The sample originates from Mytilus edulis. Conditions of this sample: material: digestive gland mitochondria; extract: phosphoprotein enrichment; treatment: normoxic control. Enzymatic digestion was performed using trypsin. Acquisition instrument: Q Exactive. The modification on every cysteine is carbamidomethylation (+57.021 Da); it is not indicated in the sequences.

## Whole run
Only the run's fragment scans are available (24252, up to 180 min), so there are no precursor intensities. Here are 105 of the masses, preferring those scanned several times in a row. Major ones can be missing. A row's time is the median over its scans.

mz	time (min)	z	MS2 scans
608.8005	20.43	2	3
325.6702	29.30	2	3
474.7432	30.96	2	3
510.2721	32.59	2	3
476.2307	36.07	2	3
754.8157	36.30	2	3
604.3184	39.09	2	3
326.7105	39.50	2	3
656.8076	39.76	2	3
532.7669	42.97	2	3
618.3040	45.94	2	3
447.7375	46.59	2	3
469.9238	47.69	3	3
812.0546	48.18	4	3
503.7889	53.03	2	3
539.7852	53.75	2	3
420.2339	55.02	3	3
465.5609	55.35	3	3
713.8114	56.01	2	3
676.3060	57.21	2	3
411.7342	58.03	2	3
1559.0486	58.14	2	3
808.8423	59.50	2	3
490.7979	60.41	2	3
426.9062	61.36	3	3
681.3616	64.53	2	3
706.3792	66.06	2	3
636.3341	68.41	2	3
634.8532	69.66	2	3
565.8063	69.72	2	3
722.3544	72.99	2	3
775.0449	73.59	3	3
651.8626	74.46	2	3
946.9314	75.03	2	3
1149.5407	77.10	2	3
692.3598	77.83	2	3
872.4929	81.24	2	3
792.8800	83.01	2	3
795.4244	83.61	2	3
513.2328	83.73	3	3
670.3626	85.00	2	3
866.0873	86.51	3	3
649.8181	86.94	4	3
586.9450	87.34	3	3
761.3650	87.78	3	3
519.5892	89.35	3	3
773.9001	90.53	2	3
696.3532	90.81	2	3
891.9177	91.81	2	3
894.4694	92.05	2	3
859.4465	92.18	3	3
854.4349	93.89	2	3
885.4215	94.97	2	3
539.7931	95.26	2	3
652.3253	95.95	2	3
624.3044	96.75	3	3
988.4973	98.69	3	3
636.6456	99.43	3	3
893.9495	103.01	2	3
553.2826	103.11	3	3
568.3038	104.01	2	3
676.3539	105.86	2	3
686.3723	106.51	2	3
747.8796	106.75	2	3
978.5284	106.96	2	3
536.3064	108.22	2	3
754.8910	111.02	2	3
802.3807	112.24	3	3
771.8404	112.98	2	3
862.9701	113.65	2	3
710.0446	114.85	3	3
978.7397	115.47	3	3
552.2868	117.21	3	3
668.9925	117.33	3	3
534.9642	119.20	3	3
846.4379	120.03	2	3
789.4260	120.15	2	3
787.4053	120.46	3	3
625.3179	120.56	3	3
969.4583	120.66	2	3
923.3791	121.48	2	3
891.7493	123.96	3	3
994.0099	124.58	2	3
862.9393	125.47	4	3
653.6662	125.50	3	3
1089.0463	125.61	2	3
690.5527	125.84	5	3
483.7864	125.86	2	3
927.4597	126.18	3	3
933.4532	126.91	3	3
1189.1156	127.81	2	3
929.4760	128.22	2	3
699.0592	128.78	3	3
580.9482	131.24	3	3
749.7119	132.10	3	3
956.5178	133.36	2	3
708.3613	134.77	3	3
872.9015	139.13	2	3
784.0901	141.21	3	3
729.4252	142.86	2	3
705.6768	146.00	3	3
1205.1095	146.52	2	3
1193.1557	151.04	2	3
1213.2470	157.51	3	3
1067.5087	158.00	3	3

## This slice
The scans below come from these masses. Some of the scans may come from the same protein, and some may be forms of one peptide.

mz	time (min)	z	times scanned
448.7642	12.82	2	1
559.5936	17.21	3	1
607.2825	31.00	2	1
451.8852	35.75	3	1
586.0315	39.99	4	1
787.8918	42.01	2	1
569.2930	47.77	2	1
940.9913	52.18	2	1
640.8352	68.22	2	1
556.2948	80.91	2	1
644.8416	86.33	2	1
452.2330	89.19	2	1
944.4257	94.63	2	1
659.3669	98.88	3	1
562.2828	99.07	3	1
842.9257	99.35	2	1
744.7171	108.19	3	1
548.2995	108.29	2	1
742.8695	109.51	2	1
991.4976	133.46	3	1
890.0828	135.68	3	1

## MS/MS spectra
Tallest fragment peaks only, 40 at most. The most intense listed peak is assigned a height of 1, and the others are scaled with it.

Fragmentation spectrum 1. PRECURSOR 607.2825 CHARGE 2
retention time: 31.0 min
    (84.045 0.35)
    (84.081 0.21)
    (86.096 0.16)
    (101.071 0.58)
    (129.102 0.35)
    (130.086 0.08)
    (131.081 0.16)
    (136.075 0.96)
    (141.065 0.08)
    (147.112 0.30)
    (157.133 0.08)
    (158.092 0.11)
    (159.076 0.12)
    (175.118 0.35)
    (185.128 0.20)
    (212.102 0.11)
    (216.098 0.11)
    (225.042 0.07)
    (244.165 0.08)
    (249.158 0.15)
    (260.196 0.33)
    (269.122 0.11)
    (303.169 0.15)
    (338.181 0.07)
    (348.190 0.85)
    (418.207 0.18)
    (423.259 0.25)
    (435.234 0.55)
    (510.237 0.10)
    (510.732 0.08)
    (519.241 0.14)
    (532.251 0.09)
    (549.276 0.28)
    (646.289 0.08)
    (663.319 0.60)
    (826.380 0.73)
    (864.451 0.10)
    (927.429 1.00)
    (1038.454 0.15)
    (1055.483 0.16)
Suggested sequence: ASQTYNNPYR
ID confidence: 99%
Source protein: DNAI1 (MEDL_55957, A0A8S3UJ48)
Matched peaks:
175.118	y1+ +R
338.181	y2+ +Y
435.234	y3+ +P
549.276	y4+ +N
663.319	y5+ +N
826.380	y6+ +Y
927.429	y7+ +T
1055.483	y8+ +Q
159.076	b2+ +AS
158.092	y1-NH3+
418.207	y3-NH3+
532.251	y4-NH3+
646.289	y5-NH3+
1038.454	y8-NH3+
519.241	y8-H2O++
141.065	b2-H2O+
269.122	b3-H2O+
131.081	a2+
212.102	int(NP)
216.098	int(SQ)
84.045	immonium Q-NH3
101.071	immonium Q
136.075	immonium Y

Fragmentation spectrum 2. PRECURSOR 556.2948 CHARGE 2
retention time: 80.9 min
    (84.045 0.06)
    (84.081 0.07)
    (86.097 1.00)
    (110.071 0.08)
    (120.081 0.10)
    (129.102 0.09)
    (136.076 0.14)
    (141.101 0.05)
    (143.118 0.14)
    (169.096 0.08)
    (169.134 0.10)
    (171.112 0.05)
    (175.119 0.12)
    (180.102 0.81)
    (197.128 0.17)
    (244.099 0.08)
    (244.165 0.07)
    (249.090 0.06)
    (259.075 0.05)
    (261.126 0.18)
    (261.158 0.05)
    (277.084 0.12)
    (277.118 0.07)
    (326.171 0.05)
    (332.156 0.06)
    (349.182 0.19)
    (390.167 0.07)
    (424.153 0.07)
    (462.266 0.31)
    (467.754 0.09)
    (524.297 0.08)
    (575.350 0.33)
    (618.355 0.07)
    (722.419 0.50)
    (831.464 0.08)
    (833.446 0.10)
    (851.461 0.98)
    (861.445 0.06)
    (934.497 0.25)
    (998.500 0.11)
Suggested sequence: IM[Oxidation]EFLLSSR
ID confidence: 99%
Source protein: AQP4 (MEDL_45480, A0A8S3TND3)
Matched peaks:
175.119	y1+ +R
349.182	y3+ +SS
462.266	y4+ +L
575.350	y5+ +L
722.419	y6+ +F
851.461	y7+ +E
998.500	y8+ +M[Oxidation]
261.126	b2+ +IM[Oxidation]
390.167	b3+ +E
332.156	y3-NH3+
833.446	y7-H2O+
934.497	y8-CH4SO+
197.128	b2-CH4SO+
326.171	b3-CH4SO+
524.297	p-CH4SO++
249.090	int(M[Oxidation]E-CO)
259.075	int(M[Oxidation]E-H2O)
261.158	int(FL)
277.084	int(M[Oxidation]E)
277.118	int(EF)
424.153	int(M[Oxidation]EF)
84.045	immonium E-H2O
86.097	immonium L/I
120.081	immonium F

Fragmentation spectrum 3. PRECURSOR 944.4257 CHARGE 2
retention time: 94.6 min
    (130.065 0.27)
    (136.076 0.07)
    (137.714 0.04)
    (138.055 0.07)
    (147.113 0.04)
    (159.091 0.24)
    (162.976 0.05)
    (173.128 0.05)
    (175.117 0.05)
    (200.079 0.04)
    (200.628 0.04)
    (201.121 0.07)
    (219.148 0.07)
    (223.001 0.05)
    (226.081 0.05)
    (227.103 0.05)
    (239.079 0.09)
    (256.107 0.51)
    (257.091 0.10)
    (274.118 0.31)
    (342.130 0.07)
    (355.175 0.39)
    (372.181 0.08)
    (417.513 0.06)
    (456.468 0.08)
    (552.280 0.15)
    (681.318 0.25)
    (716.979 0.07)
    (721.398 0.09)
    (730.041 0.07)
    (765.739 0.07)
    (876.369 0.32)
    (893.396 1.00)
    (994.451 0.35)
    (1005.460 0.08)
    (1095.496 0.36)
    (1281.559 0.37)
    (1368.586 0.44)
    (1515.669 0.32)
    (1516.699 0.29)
Suggested sequence: WSVFSGETTPDEYNQK
ID confidence: 99%
Source protein: Angiotensin-converting enzyme (MEDL_47279, A0A8S3TLU2)
Matched peaks:
147.113	y1+ +K
552.280	y4+ +YNQ
681.318	y5+ +E
893.396	y7+ +PD
994.451	y8+ +T
1095.496	y9+ +T
1281.559	y11+ +GE
1368.586	y12+ +S
1515.669	y13+ +F
274.118	b2+ +WS
372.181	y3-NH3+
876.369	y7-NH3+
256.107	b2-H2O+
355.175	b3-H2O+
342.130	int(PDE)
136.076	immonium Y
159.091	immonium W

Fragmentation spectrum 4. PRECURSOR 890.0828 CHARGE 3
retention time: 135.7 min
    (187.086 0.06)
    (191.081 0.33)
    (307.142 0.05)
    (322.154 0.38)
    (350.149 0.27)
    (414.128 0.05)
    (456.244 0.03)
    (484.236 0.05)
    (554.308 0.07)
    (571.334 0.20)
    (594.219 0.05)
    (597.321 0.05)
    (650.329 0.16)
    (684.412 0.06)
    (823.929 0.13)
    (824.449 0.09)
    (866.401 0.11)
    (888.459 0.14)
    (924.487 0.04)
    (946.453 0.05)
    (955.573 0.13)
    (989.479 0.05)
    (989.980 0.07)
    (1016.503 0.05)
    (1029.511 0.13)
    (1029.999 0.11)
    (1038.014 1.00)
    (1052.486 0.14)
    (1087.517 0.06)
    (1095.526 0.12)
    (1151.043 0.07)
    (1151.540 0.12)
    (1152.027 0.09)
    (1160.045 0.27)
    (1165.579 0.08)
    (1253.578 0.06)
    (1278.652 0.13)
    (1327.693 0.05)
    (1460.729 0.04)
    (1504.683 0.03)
Suggested sequence: YWEDPSDEYRENEGTLLPLWR
ID confidence: 99%
Source protein: DNAI1 (MEDL_55957, A0A8S3UJ48)
Matched peaks:
571.334	y4+
684.412	y5+ +L
955.573	y8+ +GTL
1327.693	y11+ +ENE
823.929	y13++ +YR
888.459	y14++ +E
989.479	y16++ +SD
1038.014	y17++ +P
1095.526	y18++ +D
1160.045	y19++ +E
350.149	b2+ +YW
594.219	b4+ +ED
554.308	y4-NH3+
1029.511	y17-NH3++
1151.043	y19-H2O++
1151.540	y19-NH3++
322.154	a2+
989.980	y16++ M+1

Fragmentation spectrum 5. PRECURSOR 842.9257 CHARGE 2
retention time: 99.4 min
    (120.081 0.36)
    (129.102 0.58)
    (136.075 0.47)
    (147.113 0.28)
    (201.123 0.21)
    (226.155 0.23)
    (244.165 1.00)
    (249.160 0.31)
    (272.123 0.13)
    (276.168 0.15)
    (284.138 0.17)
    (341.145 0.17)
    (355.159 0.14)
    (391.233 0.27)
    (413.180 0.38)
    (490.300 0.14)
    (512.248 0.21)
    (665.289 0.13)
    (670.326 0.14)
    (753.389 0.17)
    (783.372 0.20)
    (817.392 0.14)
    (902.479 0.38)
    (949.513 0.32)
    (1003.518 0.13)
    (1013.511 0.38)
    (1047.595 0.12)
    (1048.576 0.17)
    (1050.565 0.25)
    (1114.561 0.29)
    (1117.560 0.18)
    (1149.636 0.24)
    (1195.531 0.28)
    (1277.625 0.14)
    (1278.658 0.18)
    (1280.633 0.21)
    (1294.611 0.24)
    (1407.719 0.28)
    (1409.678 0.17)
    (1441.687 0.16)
Suggested sequence: KFEYNTPWEVFPK
ID confidence: 99%
Source protein: NADH dehydrogenase [ubiquinone] iron-sulfur protein 3, mitochondrial (MEDL_313, A0A8S3PMQ7)
Matched peaks:
147.113	y1+ +K
244.165	y2+ +P
391.233	y3+ +F
490.300	y4+ +V
902.479	y7+ +PWE
1003.518	y8+ +T
1117.560	y9+ +N
1280.633	y10+ +Y
1409.678	y11+ +E
276.168	b2+ +KF
783.372	b6+
1195.531	b9+ +PWE
1294.611	b10+ +V
1441.687	b11+ +F
129.102	y1-H2O+
226.155	y2-H2O+
665.289	b5-NH3+
284.138	int(PW)
413.180	int(PWE)
512.248	int(PWEV)
120.081	immonium F
136.075	immonium Y

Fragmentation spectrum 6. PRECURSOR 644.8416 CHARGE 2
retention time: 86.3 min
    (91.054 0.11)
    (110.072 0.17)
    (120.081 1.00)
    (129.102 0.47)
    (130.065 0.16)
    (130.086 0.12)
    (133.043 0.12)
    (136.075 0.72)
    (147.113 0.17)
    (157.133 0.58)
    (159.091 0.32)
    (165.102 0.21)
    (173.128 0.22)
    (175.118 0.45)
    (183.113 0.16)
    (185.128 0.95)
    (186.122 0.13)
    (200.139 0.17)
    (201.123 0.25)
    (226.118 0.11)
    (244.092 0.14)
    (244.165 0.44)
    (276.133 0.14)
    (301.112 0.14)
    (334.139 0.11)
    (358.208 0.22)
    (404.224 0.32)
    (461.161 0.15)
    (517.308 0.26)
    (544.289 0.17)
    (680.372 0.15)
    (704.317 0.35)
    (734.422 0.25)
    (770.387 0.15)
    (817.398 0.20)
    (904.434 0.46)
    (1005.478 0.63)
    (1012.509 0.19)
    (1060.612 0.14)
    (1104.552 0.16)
Suggested sequence: LAVTSLCWNPK
ID confidence: 99%
Source protein: DNAI1 (MEDL_55957, A0A8S3UJ48)
Matched peaks:
147.113	y1+ +K
244.165	y2+ +P
358.208	y3+ +N
544.289	y4+ +W
704.317	y5+ +C
817.398	y6+ +L
904.434	y7+ +S
1005.478	y8+ +T
1104.552	y9+ +V
185.128	b2+ +LA
129.102	y1-H2O+
130.086	y1-NH3+
157.133	a2+
173.128	int(VT-CO)
183.113	int(VT-H2O)
201.123	int(VT)
461.161	int(CWN)
133.043	immonium C(cam)
159.091	immonium W

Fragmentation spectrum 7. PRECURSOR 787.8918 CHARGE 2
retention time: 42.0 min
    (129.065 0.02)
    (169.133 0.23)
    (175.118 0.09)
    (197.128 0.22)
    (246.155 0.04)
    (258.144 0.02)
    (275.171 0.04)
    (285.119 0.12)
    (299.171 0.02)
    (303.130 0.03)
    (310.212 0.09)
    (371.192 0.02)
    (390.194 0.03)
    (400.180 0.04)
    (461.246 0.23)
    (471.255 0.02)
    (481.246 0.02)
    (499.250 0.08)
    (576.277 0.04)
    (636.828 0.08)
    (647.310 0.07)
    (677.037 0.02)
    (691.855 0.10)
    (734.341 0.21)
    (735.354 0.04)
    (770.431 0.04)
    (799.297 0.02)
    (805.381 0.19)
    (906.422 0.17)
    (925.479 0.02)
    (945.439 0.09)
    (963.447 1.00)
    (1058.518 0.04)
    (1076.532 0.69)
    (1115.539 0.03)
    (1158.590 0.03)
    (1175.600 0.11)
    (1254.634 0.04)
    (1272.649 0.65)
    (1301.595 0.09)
Suggested sequence: SSQPVLGTASADNTAR
ID confidence: 99%
Source protein: WD repeat-containing protein 37 (MEDL_33584, A0A8S3SGH3)
Matched peaks:
175.118	y1+ +R
246.155	y2+ +A
461.246	y4+ +NT
576.277	y5+ +D
647.310	y6+ +A
734.341	y7+ +S
805.381	y8+ +A
906.422	y9+ +T
963.447	y10+ +G
1076.532	y11+ +L
1175.600	y12+ +V
1272.649	y13+ +P
636.828	y13++
303.130	b3+ +SSQ
400.180	b4+ +P
499.250	b5+ +V
945.439	y10-H2O+
1058.518	y11-H2O+
1254.634	y13-H2O+
691.855	y14-H2O++
285.119	b3-H2O+
471.255	a5+
169.133	int(PV-CO)
197.128	int(PV)
310.212	int(PVL)

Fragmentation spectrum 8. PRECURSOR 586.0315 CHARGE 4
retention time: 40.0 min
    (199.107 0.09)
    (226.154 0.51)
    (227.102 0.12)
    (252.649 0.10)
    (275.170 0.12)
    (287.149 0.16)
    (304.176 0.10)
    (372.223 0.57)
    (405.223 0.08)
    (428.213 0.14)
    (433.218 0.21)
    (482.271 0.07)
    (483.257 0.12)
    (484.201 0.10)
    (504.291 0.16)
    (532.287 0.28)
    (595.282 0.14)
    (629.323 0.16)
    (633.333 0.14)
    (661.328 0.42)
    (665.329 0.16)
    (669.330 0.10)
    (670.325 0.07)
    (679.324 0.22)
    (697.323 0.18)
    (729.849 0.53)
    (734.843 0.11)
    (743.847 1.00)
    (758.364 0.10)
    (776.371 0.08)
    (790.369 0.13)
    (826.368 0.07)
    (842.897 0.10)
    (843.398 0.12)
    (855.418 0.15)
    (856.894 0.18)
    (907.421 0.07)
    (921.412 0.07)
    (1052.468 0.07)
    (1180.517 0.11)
Suggested sequence: FREVEEGGERPAEPEEQPKQ
ID confidence: 99%
Source protein: NADH dehydrogenase [ubiquinone] iron-sulfur protein 3, mitochondrial (MEDL_313, A0A8S3PMQ7)
Matched peaks:
275.170	y2+ +KQ
372.223	y3+ +P
629.323	y5+ +EQ
758.364	y6+ +E
855.418	y7+ +P
428.213	y7++
776.371	y14++
304.176	b2+ +FR
433.218	b3+ +E
532.287	b4+ +V
661.328	b5+ +E
790.369	b6+ +E
595.282	b10++
679.324	b12++ +PA
743.847	b13++ +E
856.894	b15++ +PE
921.412	b16++ +E
482.271	y4-H2O+
483.257	y4-NH3+
287.149	b2-NH3+
670.325	b12-H2O++
734.843	b13-H2O++
405.223	a3+
504.291	a4+
633.333	a5+
199.107	int(EP-CO)
226.154	int(PK)
227.102	int(EP)
484.201	int(PEEQ)

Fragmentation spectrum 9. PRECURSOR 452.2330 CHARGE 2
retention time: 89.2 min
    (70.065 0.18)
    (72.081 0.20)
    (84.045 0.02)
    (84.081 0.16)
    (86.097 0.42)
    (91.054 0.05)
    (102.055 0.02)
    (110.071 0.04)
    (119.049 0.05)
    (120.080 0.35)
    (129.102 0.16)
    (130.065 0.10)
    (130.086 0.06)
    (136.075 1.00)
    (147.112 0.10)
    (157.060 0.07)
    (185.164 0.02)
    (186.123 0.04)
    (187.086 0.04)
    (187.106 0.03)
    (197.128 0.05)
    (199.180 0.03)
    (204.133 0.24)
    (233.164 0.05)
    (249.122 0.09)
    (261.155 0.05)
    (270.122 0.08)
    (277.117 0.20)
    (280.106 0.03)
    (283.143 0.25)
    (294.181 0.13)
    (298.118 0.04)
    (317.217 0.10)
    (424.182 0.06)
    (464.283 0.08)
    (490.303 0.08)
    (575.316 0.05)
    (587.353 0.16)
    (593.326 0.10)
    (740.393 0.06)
Suggested sequence: YFEFIGK
ID confidence: 99%
Source protein: E3 ubiquitin-protein ligase (MEDL_45704, A0A8S3TH29)
Matched peaks:
147.112	y1+ +K
204.133	y2+ +G
317.217	y3+ +I
464.283	y4+ +F
593.326	y5+ +E
740.393	y6+ +F
129.102	y1-H2O+
130.086	y1-NH3+
186.123	y2-H2O+
187.106	y2-NH3+
575.316	y5-H2O+
283.143	a2+
249.122	int(FE-CO)
277.117	int(FE)
424.182	int(FEF)
84.045	immonium E-H2O
84.081	immonium K-NH3
86.097	immonium L/I
102.055	immonium E
120.080	immonium F
136.075	immonium Y

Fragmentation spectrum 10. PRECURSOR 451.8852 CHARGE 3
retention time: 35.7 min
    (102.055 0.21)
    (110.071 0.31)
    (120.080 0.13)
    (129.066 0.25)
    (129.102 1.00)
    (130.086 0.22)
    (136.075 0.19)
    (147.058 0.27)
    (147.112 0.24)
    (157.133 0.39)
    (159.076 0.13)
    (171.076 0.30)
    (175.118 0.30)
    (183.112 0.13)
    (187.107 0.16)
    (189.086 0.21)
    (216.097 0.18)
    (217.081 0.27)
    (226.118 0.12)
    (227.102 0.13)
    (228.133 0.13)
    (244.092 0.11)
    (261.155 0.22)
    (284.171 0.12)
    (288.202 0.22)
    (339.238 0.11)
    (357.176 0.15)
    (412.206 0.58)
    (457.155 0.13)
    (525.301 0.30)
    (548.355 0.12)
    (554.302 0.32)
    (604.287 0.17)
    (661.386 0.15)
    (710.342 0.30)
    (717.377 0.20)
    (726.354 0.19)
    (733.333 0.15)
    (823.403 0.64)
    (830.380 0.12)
Suggested sequence: TDVTNPGDHEIR
ID confidence: 99%
Source protein: Small ribosomal subunit protein mS29 (MEDL_37206, A0A8S3SQE5)
Matched peaks:
175.118	y1+ +R
288.202	y2+ +I
554.302	y4+ +HE
726.354	y6+ +GD
823.403	y7+ +P
412.206	y7++
217.081	b2+ +TD
189.086	a2+
102.055	immonium E
110.071	immonium H

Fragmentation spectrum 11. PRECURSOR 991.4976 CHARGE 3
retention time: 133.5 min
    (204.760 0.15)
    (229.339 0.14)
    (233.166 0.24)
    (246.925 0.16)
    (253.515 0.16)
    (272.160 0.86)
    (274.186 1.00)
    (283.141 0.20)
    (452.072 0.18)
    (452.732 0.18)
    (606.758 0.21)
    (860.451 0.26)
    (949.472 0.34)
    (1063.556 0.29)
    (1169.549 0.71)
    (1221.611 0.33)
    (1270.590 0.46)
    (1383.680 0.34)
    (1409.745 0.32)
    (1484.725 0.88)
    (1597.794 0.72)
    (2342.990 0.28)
Suggested sequence: SAILFDAETGEQIITLTGHDQELTDVR
ID confidence: 90%
Source protein: WD repeat-containing protein 37 (MEDL_33584, A0A8S3SGH3)
Matched peaks:
274.186	y2+ +VR
860.451	y7+
1169.549	y10+ +GHD
1270.590	y11+ +T
1383.680	y12+ +L
1484.725	y13+ +T
1597.794	y14+ +I
272.160	b3+ +SAI

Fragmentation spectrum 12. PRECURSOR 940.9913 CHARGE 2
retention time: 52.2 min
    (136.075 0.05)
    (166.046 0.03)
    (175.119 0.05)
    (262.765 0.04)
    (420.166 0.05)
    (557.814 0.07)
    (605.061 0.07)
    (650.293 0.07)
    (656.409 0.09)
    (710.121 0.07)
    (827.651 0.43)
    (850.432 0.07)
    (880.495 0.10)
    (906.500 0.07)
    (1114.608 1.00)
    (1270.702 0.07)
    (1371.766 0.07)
Suggested sequence: YFGAATGVPHSHTAPLVR
ID confidence: 90%
Source protein: RP-L18e (MEDL_7091, A0A8S3Q5A9)
Matched peaks:
175.119	y1+ +R
656.409	y6+
880.495	y8+ +SH
1114.608	y10+ +PH
557.814	y10++
1270.702	y12+ +GV
1371.766	y13+ +T
650.293	b7-H2O+
136.075	immonium Y

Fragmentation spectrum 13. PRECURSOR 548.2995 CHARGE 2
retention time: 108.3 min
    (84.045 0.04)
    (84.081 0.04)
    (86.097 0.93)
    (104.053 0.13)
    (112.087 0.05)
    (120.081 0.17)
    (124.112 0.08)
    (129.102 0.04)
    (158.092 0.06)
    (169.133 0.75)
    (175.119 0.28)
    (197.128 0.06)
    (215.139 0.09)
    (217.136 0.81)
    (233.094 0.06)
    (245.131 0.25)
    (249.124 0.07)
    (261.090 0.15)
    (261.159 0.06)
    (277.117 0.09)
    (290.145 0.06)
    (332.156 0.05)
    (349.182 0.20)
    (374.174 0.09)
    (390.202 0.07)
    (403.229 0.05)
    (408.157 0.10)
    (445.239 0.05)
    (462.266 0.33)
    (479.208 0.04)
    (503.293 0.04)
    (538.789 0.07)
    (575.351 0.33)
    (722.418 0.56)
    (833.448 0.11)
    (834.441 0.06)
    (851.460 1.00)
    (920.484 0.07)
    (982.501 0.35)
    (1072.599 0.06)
Compared with scan 2, the neutral mass is about 15.99 Da lighter. Shared peaks include scan 2's y1+, y3+, y4+, y5+, y6+ and y7+. Shifted by that mass: that scan's b2+ to 245.131, b3+ to 374.174, y8+ to 982.501.
Suggested sequence: IMEFLLSSR
ID confidence: 99%
Source protein: AQP4 (MEDL_45480, A0A8S3TND3)
Matched peaks:
175.119	y1+ +R
349.182	y3+ +SS
462.266	y4+ +L
575.351	y5+ +L
722.418	y6+ +F
851.460	y7+ +E
982.501	y8+ +M
245.131	b2+ +IM
374.174	b3+ +E
834.441	b7+
158.092	y1-NH3+
332.156	y3-NH3+
445.239	y4-NH3+
833.448	y7-H2O+
217.136	a2+
233.094	int(ME-CO)
249.124	int(EF-CO)
261.090	int(ME)
261.159	int(FL)
277.117	int(EF)
390.202	int(EFL)
408.157	int(MEF)
84.045	immonium E-H2O
86.097	immonium L/I
104.053	immonium M
112.087	immonium R-NH3
120.081	immonium F

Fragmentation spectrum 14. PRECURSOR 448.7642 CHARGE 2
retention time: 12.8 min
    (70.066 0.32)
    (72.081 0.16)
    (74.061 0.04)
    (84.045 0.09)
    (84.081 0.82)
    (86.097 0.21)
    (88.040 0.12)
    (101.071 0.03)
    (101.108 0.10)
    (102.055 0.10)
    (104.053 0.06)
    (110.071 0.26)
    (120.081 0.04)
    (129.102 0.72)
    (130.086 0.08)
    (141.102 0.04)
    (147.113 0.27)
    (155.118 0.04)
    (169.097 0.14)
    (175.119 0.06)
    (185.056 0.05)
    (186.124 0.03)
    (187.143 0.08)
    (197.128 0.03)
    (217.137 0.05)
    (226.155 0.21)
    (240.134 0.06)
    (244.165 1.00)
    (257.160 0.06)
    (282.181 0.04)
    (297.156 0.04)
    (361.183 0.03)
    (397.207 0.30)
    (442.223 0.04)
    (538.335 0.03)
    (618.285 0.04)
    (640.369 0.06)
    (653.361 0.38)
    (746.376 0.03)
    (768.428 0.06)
Suggested sequence: KGAPAIDPK
ID confidence: 99%
Source protein: DNAI1 (MEDL_55957, A0A8S3UJ48)
Matched peaks:
147.113	y1+ +K
244.165	y2+ +P
640.369	y6+
768.428	y8+ +GA
186.124	b2+ +KG
257.160	b3+ +A
538.335	b6+ +PAI
653.361	b7+ +D
129.102	y1-H2O+
130.086	y1-NH3+
226.155	y2-H2O+
169.097	b2-NH3+
240.134	b3-NH3+
101.108	a1+
282.181	int(PAI)
297.156	int(GAPA)
397.207	int(PAID)
70.066	immonium P
84.081	immonium K-NH3
86.097	immonium L/I
88.040	immonium D

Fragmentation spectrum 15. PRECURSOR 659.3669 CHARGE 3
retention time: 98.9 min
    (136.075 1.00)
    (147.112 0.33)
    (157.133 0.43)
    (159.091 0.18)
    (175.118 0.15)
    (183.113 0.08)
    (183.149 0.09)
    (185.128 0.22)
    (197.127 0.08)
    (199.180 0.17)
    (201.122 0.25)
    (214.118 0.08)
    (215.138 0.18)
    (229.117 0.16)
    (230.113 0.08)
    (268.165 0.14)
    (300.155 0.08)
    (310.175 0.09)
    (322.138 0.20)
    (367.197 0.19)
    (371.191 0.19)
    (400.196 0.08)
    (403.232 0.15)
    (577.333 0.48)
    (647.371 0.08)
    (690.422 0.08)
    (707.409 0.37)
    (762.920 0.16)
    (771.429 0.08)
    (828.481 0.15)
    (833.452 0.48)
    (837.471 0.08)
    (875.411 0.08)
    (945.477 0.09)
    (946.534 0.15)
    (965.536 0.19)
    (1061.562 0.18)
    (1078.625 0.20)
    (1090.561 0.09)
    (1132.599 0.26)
Suggested sequence: TGYIQPDREIIIPLGYK
ID confidence: 99%
Source protein: CABIT domain-containing protein (MEDL_52407, A0A8S3U3I3)
Matched peaks:
147.112	y1+ +K
310.175	y2+ +Y
367.197	y3+ +G
577.333	y5+ +PL
690.422	y6+ +I
707.409	y12++
771.429	y13++ +Q
322.138	b3+ +TGY
762.920	y13-NH3++
268.165	int(PLG)
136.075	immonium Y

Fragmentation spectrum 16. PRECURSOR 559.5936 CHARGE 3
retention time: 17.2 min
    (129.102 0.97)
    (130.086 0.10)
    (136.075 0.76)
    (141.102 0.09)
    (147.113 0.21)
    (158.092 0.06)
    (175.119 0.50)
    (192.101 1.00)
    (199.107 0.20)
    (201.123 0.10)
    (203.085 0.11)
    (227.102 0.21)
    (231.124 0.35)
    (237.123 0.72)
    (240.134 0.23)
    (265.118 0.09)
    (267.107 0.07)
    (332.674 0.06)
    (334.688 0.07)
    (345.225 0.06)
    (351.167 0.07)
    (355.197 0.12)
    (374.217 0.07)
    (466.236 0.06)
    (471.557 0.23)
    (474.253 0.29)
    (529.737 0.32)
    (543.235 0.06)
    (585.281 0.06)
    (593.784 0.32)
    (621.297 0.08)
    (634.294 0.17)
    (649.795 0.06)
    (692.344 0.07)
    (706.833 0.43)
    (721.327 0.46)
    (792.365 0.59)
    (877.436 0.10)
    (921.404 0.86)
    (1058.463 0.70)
Suggested sequence: YTPEKHEASCEVAR
ID confidence: 99%
Source protein: AGPAT3_4 (MEDL_58569, A0A8S3UKG3)
Matched peaks:
175.119	y1+ +R
345.225	y3+ +VA
634.294	y5+ +CE
721.327	y6+ +S
792.365	y7+ +A
921.404	y8+ +E
1058.463	y9+ +H
529.737	y9++
593.784	y10++ +K
706.833	y12++ +PE
471.557	y12+++
265.118	b2+ +YT
158.092	y1-NH3+
649.795	y11-NH3++
237.123	a2+
199.107	int(TP)
227.102	int(PE)
267.107	int(HE)
355.197	int(PEK)
621.297	int(PEKHE)
136.075	immonium Y

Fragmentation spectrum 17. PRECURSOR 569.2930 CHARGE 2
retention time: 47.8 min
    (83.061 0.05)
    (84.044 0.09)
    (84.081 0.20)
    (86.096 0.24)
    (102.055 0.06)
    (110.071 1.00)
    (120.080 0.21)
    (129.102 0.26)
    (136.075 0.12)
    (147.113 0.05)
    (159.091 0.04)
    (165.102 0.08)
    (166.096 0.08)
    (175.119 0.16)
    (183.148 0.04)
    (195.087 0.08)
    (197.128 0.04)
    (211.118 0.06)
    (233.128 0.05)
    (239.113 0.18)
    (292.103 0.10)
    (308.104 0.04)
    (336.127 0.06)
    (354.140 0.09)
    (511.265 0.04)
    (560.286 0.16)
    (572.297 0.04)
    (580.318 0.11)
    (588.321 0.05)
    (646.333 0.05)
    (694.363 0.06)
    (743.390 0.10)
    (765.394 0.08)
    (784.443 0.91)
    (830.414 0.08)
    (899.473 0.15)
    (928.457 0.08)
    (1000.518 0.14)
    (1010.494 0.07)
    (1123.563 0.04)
Suggested sequence: HTDPVWQVR
ID confidence: 99%
Source protein: DNAI1 (MEDL_55957, A0A8S3UJ48)
Matched peaks:
175.119	y1+ +R
588.321	y4+ +WQV
784.443	y6+ +PV
899.473	y7+ +D
1000.518	y8+ +T
239.113	b2+ +HT
354.140	b3+ +D
336.127	b3-H2O+
211.118	a2+
560.286	p-H2O++
197.128	int(PV)
511.265	int(PVWQ)
84.044	immonium Q-NH3
110.071	immonium H
159.091	immonium W

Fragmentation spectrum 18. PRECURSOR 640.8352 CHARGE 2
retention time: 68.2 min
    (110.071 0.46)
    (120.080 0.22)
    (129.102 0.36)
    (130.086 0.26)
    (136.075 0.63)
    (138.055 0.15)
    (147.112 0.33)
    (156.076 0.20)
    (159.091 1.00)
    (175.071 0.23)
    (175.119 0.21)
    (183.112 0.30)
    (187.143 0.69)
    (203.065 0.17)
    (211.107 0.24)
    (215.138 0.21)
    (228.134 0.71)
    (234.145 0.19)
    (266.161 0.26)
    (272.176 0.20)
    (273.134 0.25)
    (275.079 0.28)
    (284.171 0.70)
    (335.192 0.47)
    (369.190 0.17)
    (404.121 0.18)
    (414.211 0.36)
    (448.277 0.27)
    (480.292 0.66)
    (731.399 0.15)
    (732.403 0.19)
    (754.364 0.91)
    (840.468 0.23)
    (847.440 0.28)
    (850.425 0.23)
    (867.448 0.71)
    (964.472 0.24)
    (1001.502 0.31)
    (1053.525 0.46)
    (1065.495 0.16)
Suggested sequence: INWLCNPVHK
ID confidence: 99%
Source protein: Ribosomal protein L15 (MEDL_68609, A0A8S3VI04)
Matched peaks:
147.112	y1+ +K
284.171	y2+ +H
480.292	y4+ +PV
754.364	y6+ +CN
867.448	y7+ +L
1053.525	y8+ +W
228.134	b2+ +IN
414.211	b3+ +W
129.102	y1-H2O+
130.086	y1-NH3+
266.161	y2-H2O+
850.425	y7-NH3+
211.107	b2-NH3+
275.079	int(CN)
110.071	immonium H
159.091	immonium W

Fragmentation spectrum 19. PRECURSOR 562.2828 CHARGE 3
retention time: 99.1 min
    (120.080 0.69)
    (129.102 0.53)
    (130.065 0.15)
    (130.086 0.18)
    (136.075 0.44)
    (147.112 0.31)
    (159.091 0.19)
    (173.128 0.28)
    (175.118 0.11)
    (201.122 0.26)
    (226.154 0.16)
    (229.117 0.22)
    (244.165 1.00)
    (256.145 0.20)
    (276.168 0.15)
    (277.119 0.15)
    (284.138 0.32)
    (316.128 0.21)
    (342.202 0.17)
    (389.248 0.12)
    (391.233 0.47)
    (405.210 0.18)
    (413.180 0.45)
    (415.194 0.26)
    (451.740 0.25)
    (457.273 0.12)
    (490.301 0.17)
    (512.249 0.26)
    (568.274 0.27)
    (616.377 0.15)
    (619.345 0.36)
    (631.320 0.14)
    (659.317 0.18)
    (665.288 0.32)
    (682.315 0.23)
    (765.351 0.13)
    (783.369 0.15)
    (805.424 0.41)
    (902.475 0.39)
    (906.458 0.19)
Same neutral mass as scan 5, at another charge and at about the same time. Shared peaks include that scan's b2+, b6+, y1+, y2+, y3+, y4+ and y7+.
Suggested sequence: KFEYNTPWEVFPK
ID confidence: 99%
Source protein: NADH dehydrogenase [ubiquinone] iron-sulfur protein 3, mitochondrial (MEDL_313, A0A8S3PMQ7)
Matched peaks:
147.112	y1+ +K
244.165	y2+ +P
391.233	y3+ +F
490.301	y4+ +V
619.345	y5+ +E
805.424	y6+ +W
902.475	y7+ +P
451.740	y7++
276.168	b2+ +KF
405.210	b3+ +E
568.274	b4+ +Y
682.315	b5+ +N
783.369	b6+ +T
129.102	y1-H2O+
130.086	y1-NH3+
226.154	y2-H2O+
665.288	b5-NH3+
765.351	b6-H2O+
201.122	int(EV-CO)
229.117	int(EV)
256.145	int(PW-CO)
277.119	int(FE)
284.138	int(PW)
316.128	int(WE)
413.180	int(PWE)
415.194	int(WEV)
512.249	int(PWEV)
659.317	int(PWEVF)
120.080	immonium F
136.075	immonium Y
159.091	immonium W

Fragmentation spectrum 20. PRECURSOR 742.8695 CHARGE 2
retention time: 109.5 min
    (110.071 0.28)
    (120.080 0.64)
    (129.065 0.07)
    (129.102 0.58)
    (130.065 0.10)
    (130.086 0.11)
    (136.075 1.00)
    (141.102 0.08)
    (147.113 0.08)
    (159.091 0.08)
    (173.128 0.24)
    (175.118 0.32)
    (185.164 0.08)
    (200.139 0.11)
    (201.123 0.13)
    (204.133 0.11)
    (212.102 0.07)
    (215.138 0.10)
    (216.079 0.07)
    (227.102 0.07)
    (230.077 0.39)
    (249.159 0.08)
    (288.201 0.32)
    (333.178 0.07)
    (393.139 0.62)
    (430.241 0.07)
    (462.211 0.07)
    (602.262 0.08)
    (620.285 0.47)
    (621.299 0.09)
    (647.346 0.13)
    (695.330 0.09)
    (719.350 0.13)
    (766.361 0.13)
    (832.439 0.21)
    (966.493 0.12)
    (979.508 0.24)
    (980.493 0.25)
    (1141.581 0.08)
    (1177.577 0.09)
Suggested sequence: NDYLFLVGTEEGK
ID confidence: 99%
Source protein: DNAI1 (MEDL_55957, A0A8S3UJ48)
Matched peaks:
147.113	y1+ +K
204.133	y2+ +G
333.178	y3+ +E
462.211	y4+ +E
620.285	y6+ +GT
719.350	y7+ +V
832.439	y8+ +L
979.508	y9+ +F
230.077	b2+ +ND
393.139	b3+ +Y
129.102	y1-H2O+
130.086	y1-NH3+
120.080	immonium F
136.075	immonium Y

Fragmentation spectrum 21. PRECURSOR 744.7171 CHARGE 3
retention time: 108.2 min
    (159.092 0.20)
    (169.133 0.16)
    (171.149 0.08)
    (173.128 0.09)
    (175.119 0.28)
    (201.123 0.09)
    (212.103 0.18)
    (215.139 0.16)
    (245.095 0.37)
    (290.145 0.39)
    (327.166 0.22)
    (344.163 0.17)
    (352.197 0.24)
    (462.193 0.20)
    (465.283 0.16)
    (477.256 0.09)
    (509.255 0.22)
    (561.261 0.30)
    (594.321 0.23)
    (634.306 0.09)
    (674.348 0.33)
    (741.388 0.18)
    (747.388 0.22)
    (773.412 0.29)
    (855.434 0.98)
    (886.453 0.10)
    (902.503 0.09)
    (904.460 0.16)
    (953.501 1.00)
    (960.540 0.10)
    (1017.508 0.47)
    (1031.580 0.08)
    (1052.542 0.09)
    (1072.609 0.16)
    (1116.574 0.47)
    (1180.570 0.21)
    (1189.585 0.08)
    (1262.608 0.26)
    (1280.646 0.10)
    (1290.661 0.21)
Suggested sequence: LTHIEFNPVYPM[Oxidation]VIVGDDR selected as M+1
ID confidence: 80%
Lower-ranked matches: LTHIEFNPVYP[Oxidation]MVIVGDDR selected as M+1, 10%
Too few site-determining ions to place the modification firmly.
Source protein: DNAI1 (MEDL_55957, A0A8S3UJ48)
Matched peaks, taking the likeliest candidate:
175.119	y1+ +R
290.145	y2+ +D
462.193	y4+ +GD
561.261	y5+ +V
674.348	y6+ +I
773.412	y7+ +V
1017.508	y9+ +PM[Oxidation]
509.255	y9++
1180.570	y10+ +Y
215.139	b2+ +LT
352.197	b3+ +H
465.283	b4+ +I
594.321	b5+ +E
741.388	b6+ +F
855.434	b7+ +N
953.501	y9-CH4SO+
477.256	y9-CH4SO++
1116.574	y10-CH4SO+
1262.608	y11-NH3+
212.103	int(NP)
245.095	int(PM[Oxidation])
344.163	int(PM[Oxidation]V)

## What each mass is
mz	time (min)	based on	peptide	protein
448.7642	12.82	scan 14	KGAPAIDPK	DNAI1 (A0A8S3UJ48)
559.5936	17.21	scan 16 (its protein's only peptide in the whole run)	YTPEKHEASCEVAR	AGPAT3_4 (A0A8S3UKG3) (rests on one peptide)
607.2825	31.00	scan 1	ASQTYNNPYR	DNAI1 (A0A8S3UJ48)
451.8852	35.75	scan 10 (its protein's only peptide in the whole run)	TDVTNPGDHEIR	Small ribosomal subunit protein mS29 (A0A8S3SQE5) (rests on one peptide)
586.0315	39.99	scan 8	FREVEEGGERPAEPEEQPKQ	NADH dehydrogenase [ubiquinone] iron-sulfur protein 3, mitochondrial (A0A8S3PMQ7)
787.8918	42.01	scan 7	SSQPVLGTASADNTAR	WD repeat-containing protein 37 (A0A8S3SGH3)
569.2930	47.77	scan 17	HTDPVWQVR	DNAI1 (A0A8S3UJ48)
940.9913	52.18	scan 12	YFGAATGVPHSHTAPLVR	RP-L18e (A0A8S3Q5A9)
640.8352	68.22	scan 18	INWLCNPVHK	Ribosomal protein L15 (A0A8S3VI04)
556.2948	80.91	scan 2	IM[Oxidation]EFLLSSR	AQP4 (A0A8S3TND3)
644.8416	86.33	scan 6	LAVTSLCWNPK	DNAI1 (A0A8S3UJ48)
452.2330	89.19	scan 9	YFEFIGK	E3 ubiquitin-protein ligase (A0A8S3TH29)
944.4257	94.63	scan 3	WSVFSGETTPDEYNQK	Angiotensin-converting enzyme (A0A8S3TLU2)
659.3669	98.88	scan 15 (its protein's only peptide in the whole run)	TGYIQPDREIIIPLGYK	CABIT domain-containing protein (A0A8S3U3I3) (rests on one peptide)
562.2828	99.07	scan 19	KFEYNTPWEVFPK	NADH dehydrogenase [ubiquinone] iron-sulfur protein 3, mitochondrial (A0A8S3PMQ7)
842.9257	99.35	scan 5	KFEYNTPWEVFPK	NADH dehydrogenase [ubiquinone] iron-sulfur protein 3, mitochondrial (A0A8S3PMQ7)
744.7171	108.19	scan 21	LTHIEFNPVYPM[Oxidation]VIVGDDR selected as M+1 (site uncertain)	DNAI1 (A0A8S3UJ48)
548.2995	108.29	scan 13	IMEFLLSSR	AQP4 (A0A8S3TND3)
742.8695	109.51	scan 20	NDYLFLVGTEEGK	DNAI1 (A0A8S3UJ48)
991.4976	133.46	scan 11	SAILFDAETGEQIITLTGHDQELTDVR	WD repeat-containing protein 37 (A0A8S3SGH3)
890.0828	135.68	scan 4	YWEDPSDEYRENEGTLLPLWR	DNAI1 (A0A8S3UJ48)

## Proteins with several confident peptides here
- Scans 1, 4, 6, 14, 17, 20 and 21: 7 peptides of DNAI1 (MEDL_55957, A0A8S3UJ48). These scans cover residues 213-222, 316-336, 345-355, 441-449, 518-530, 658-676 and 696-704 of its 731 residues.
- Scans 5, 8 and 19: 2 peptides of NADH dehydrogenase [ubiquinone] iron-sulfur protein 3, mitochondrial (MEDL_313, A0A8S3PMQ7). These scans cover residues 233-265 of its 265 residues.
- Scans 7 and 11: 2 peptides of WD repeat-containing protein 37 (MEDL_33584, A0A8S3SGH3). These scans cover residues 134-149 and 271-297 of its 458 residues.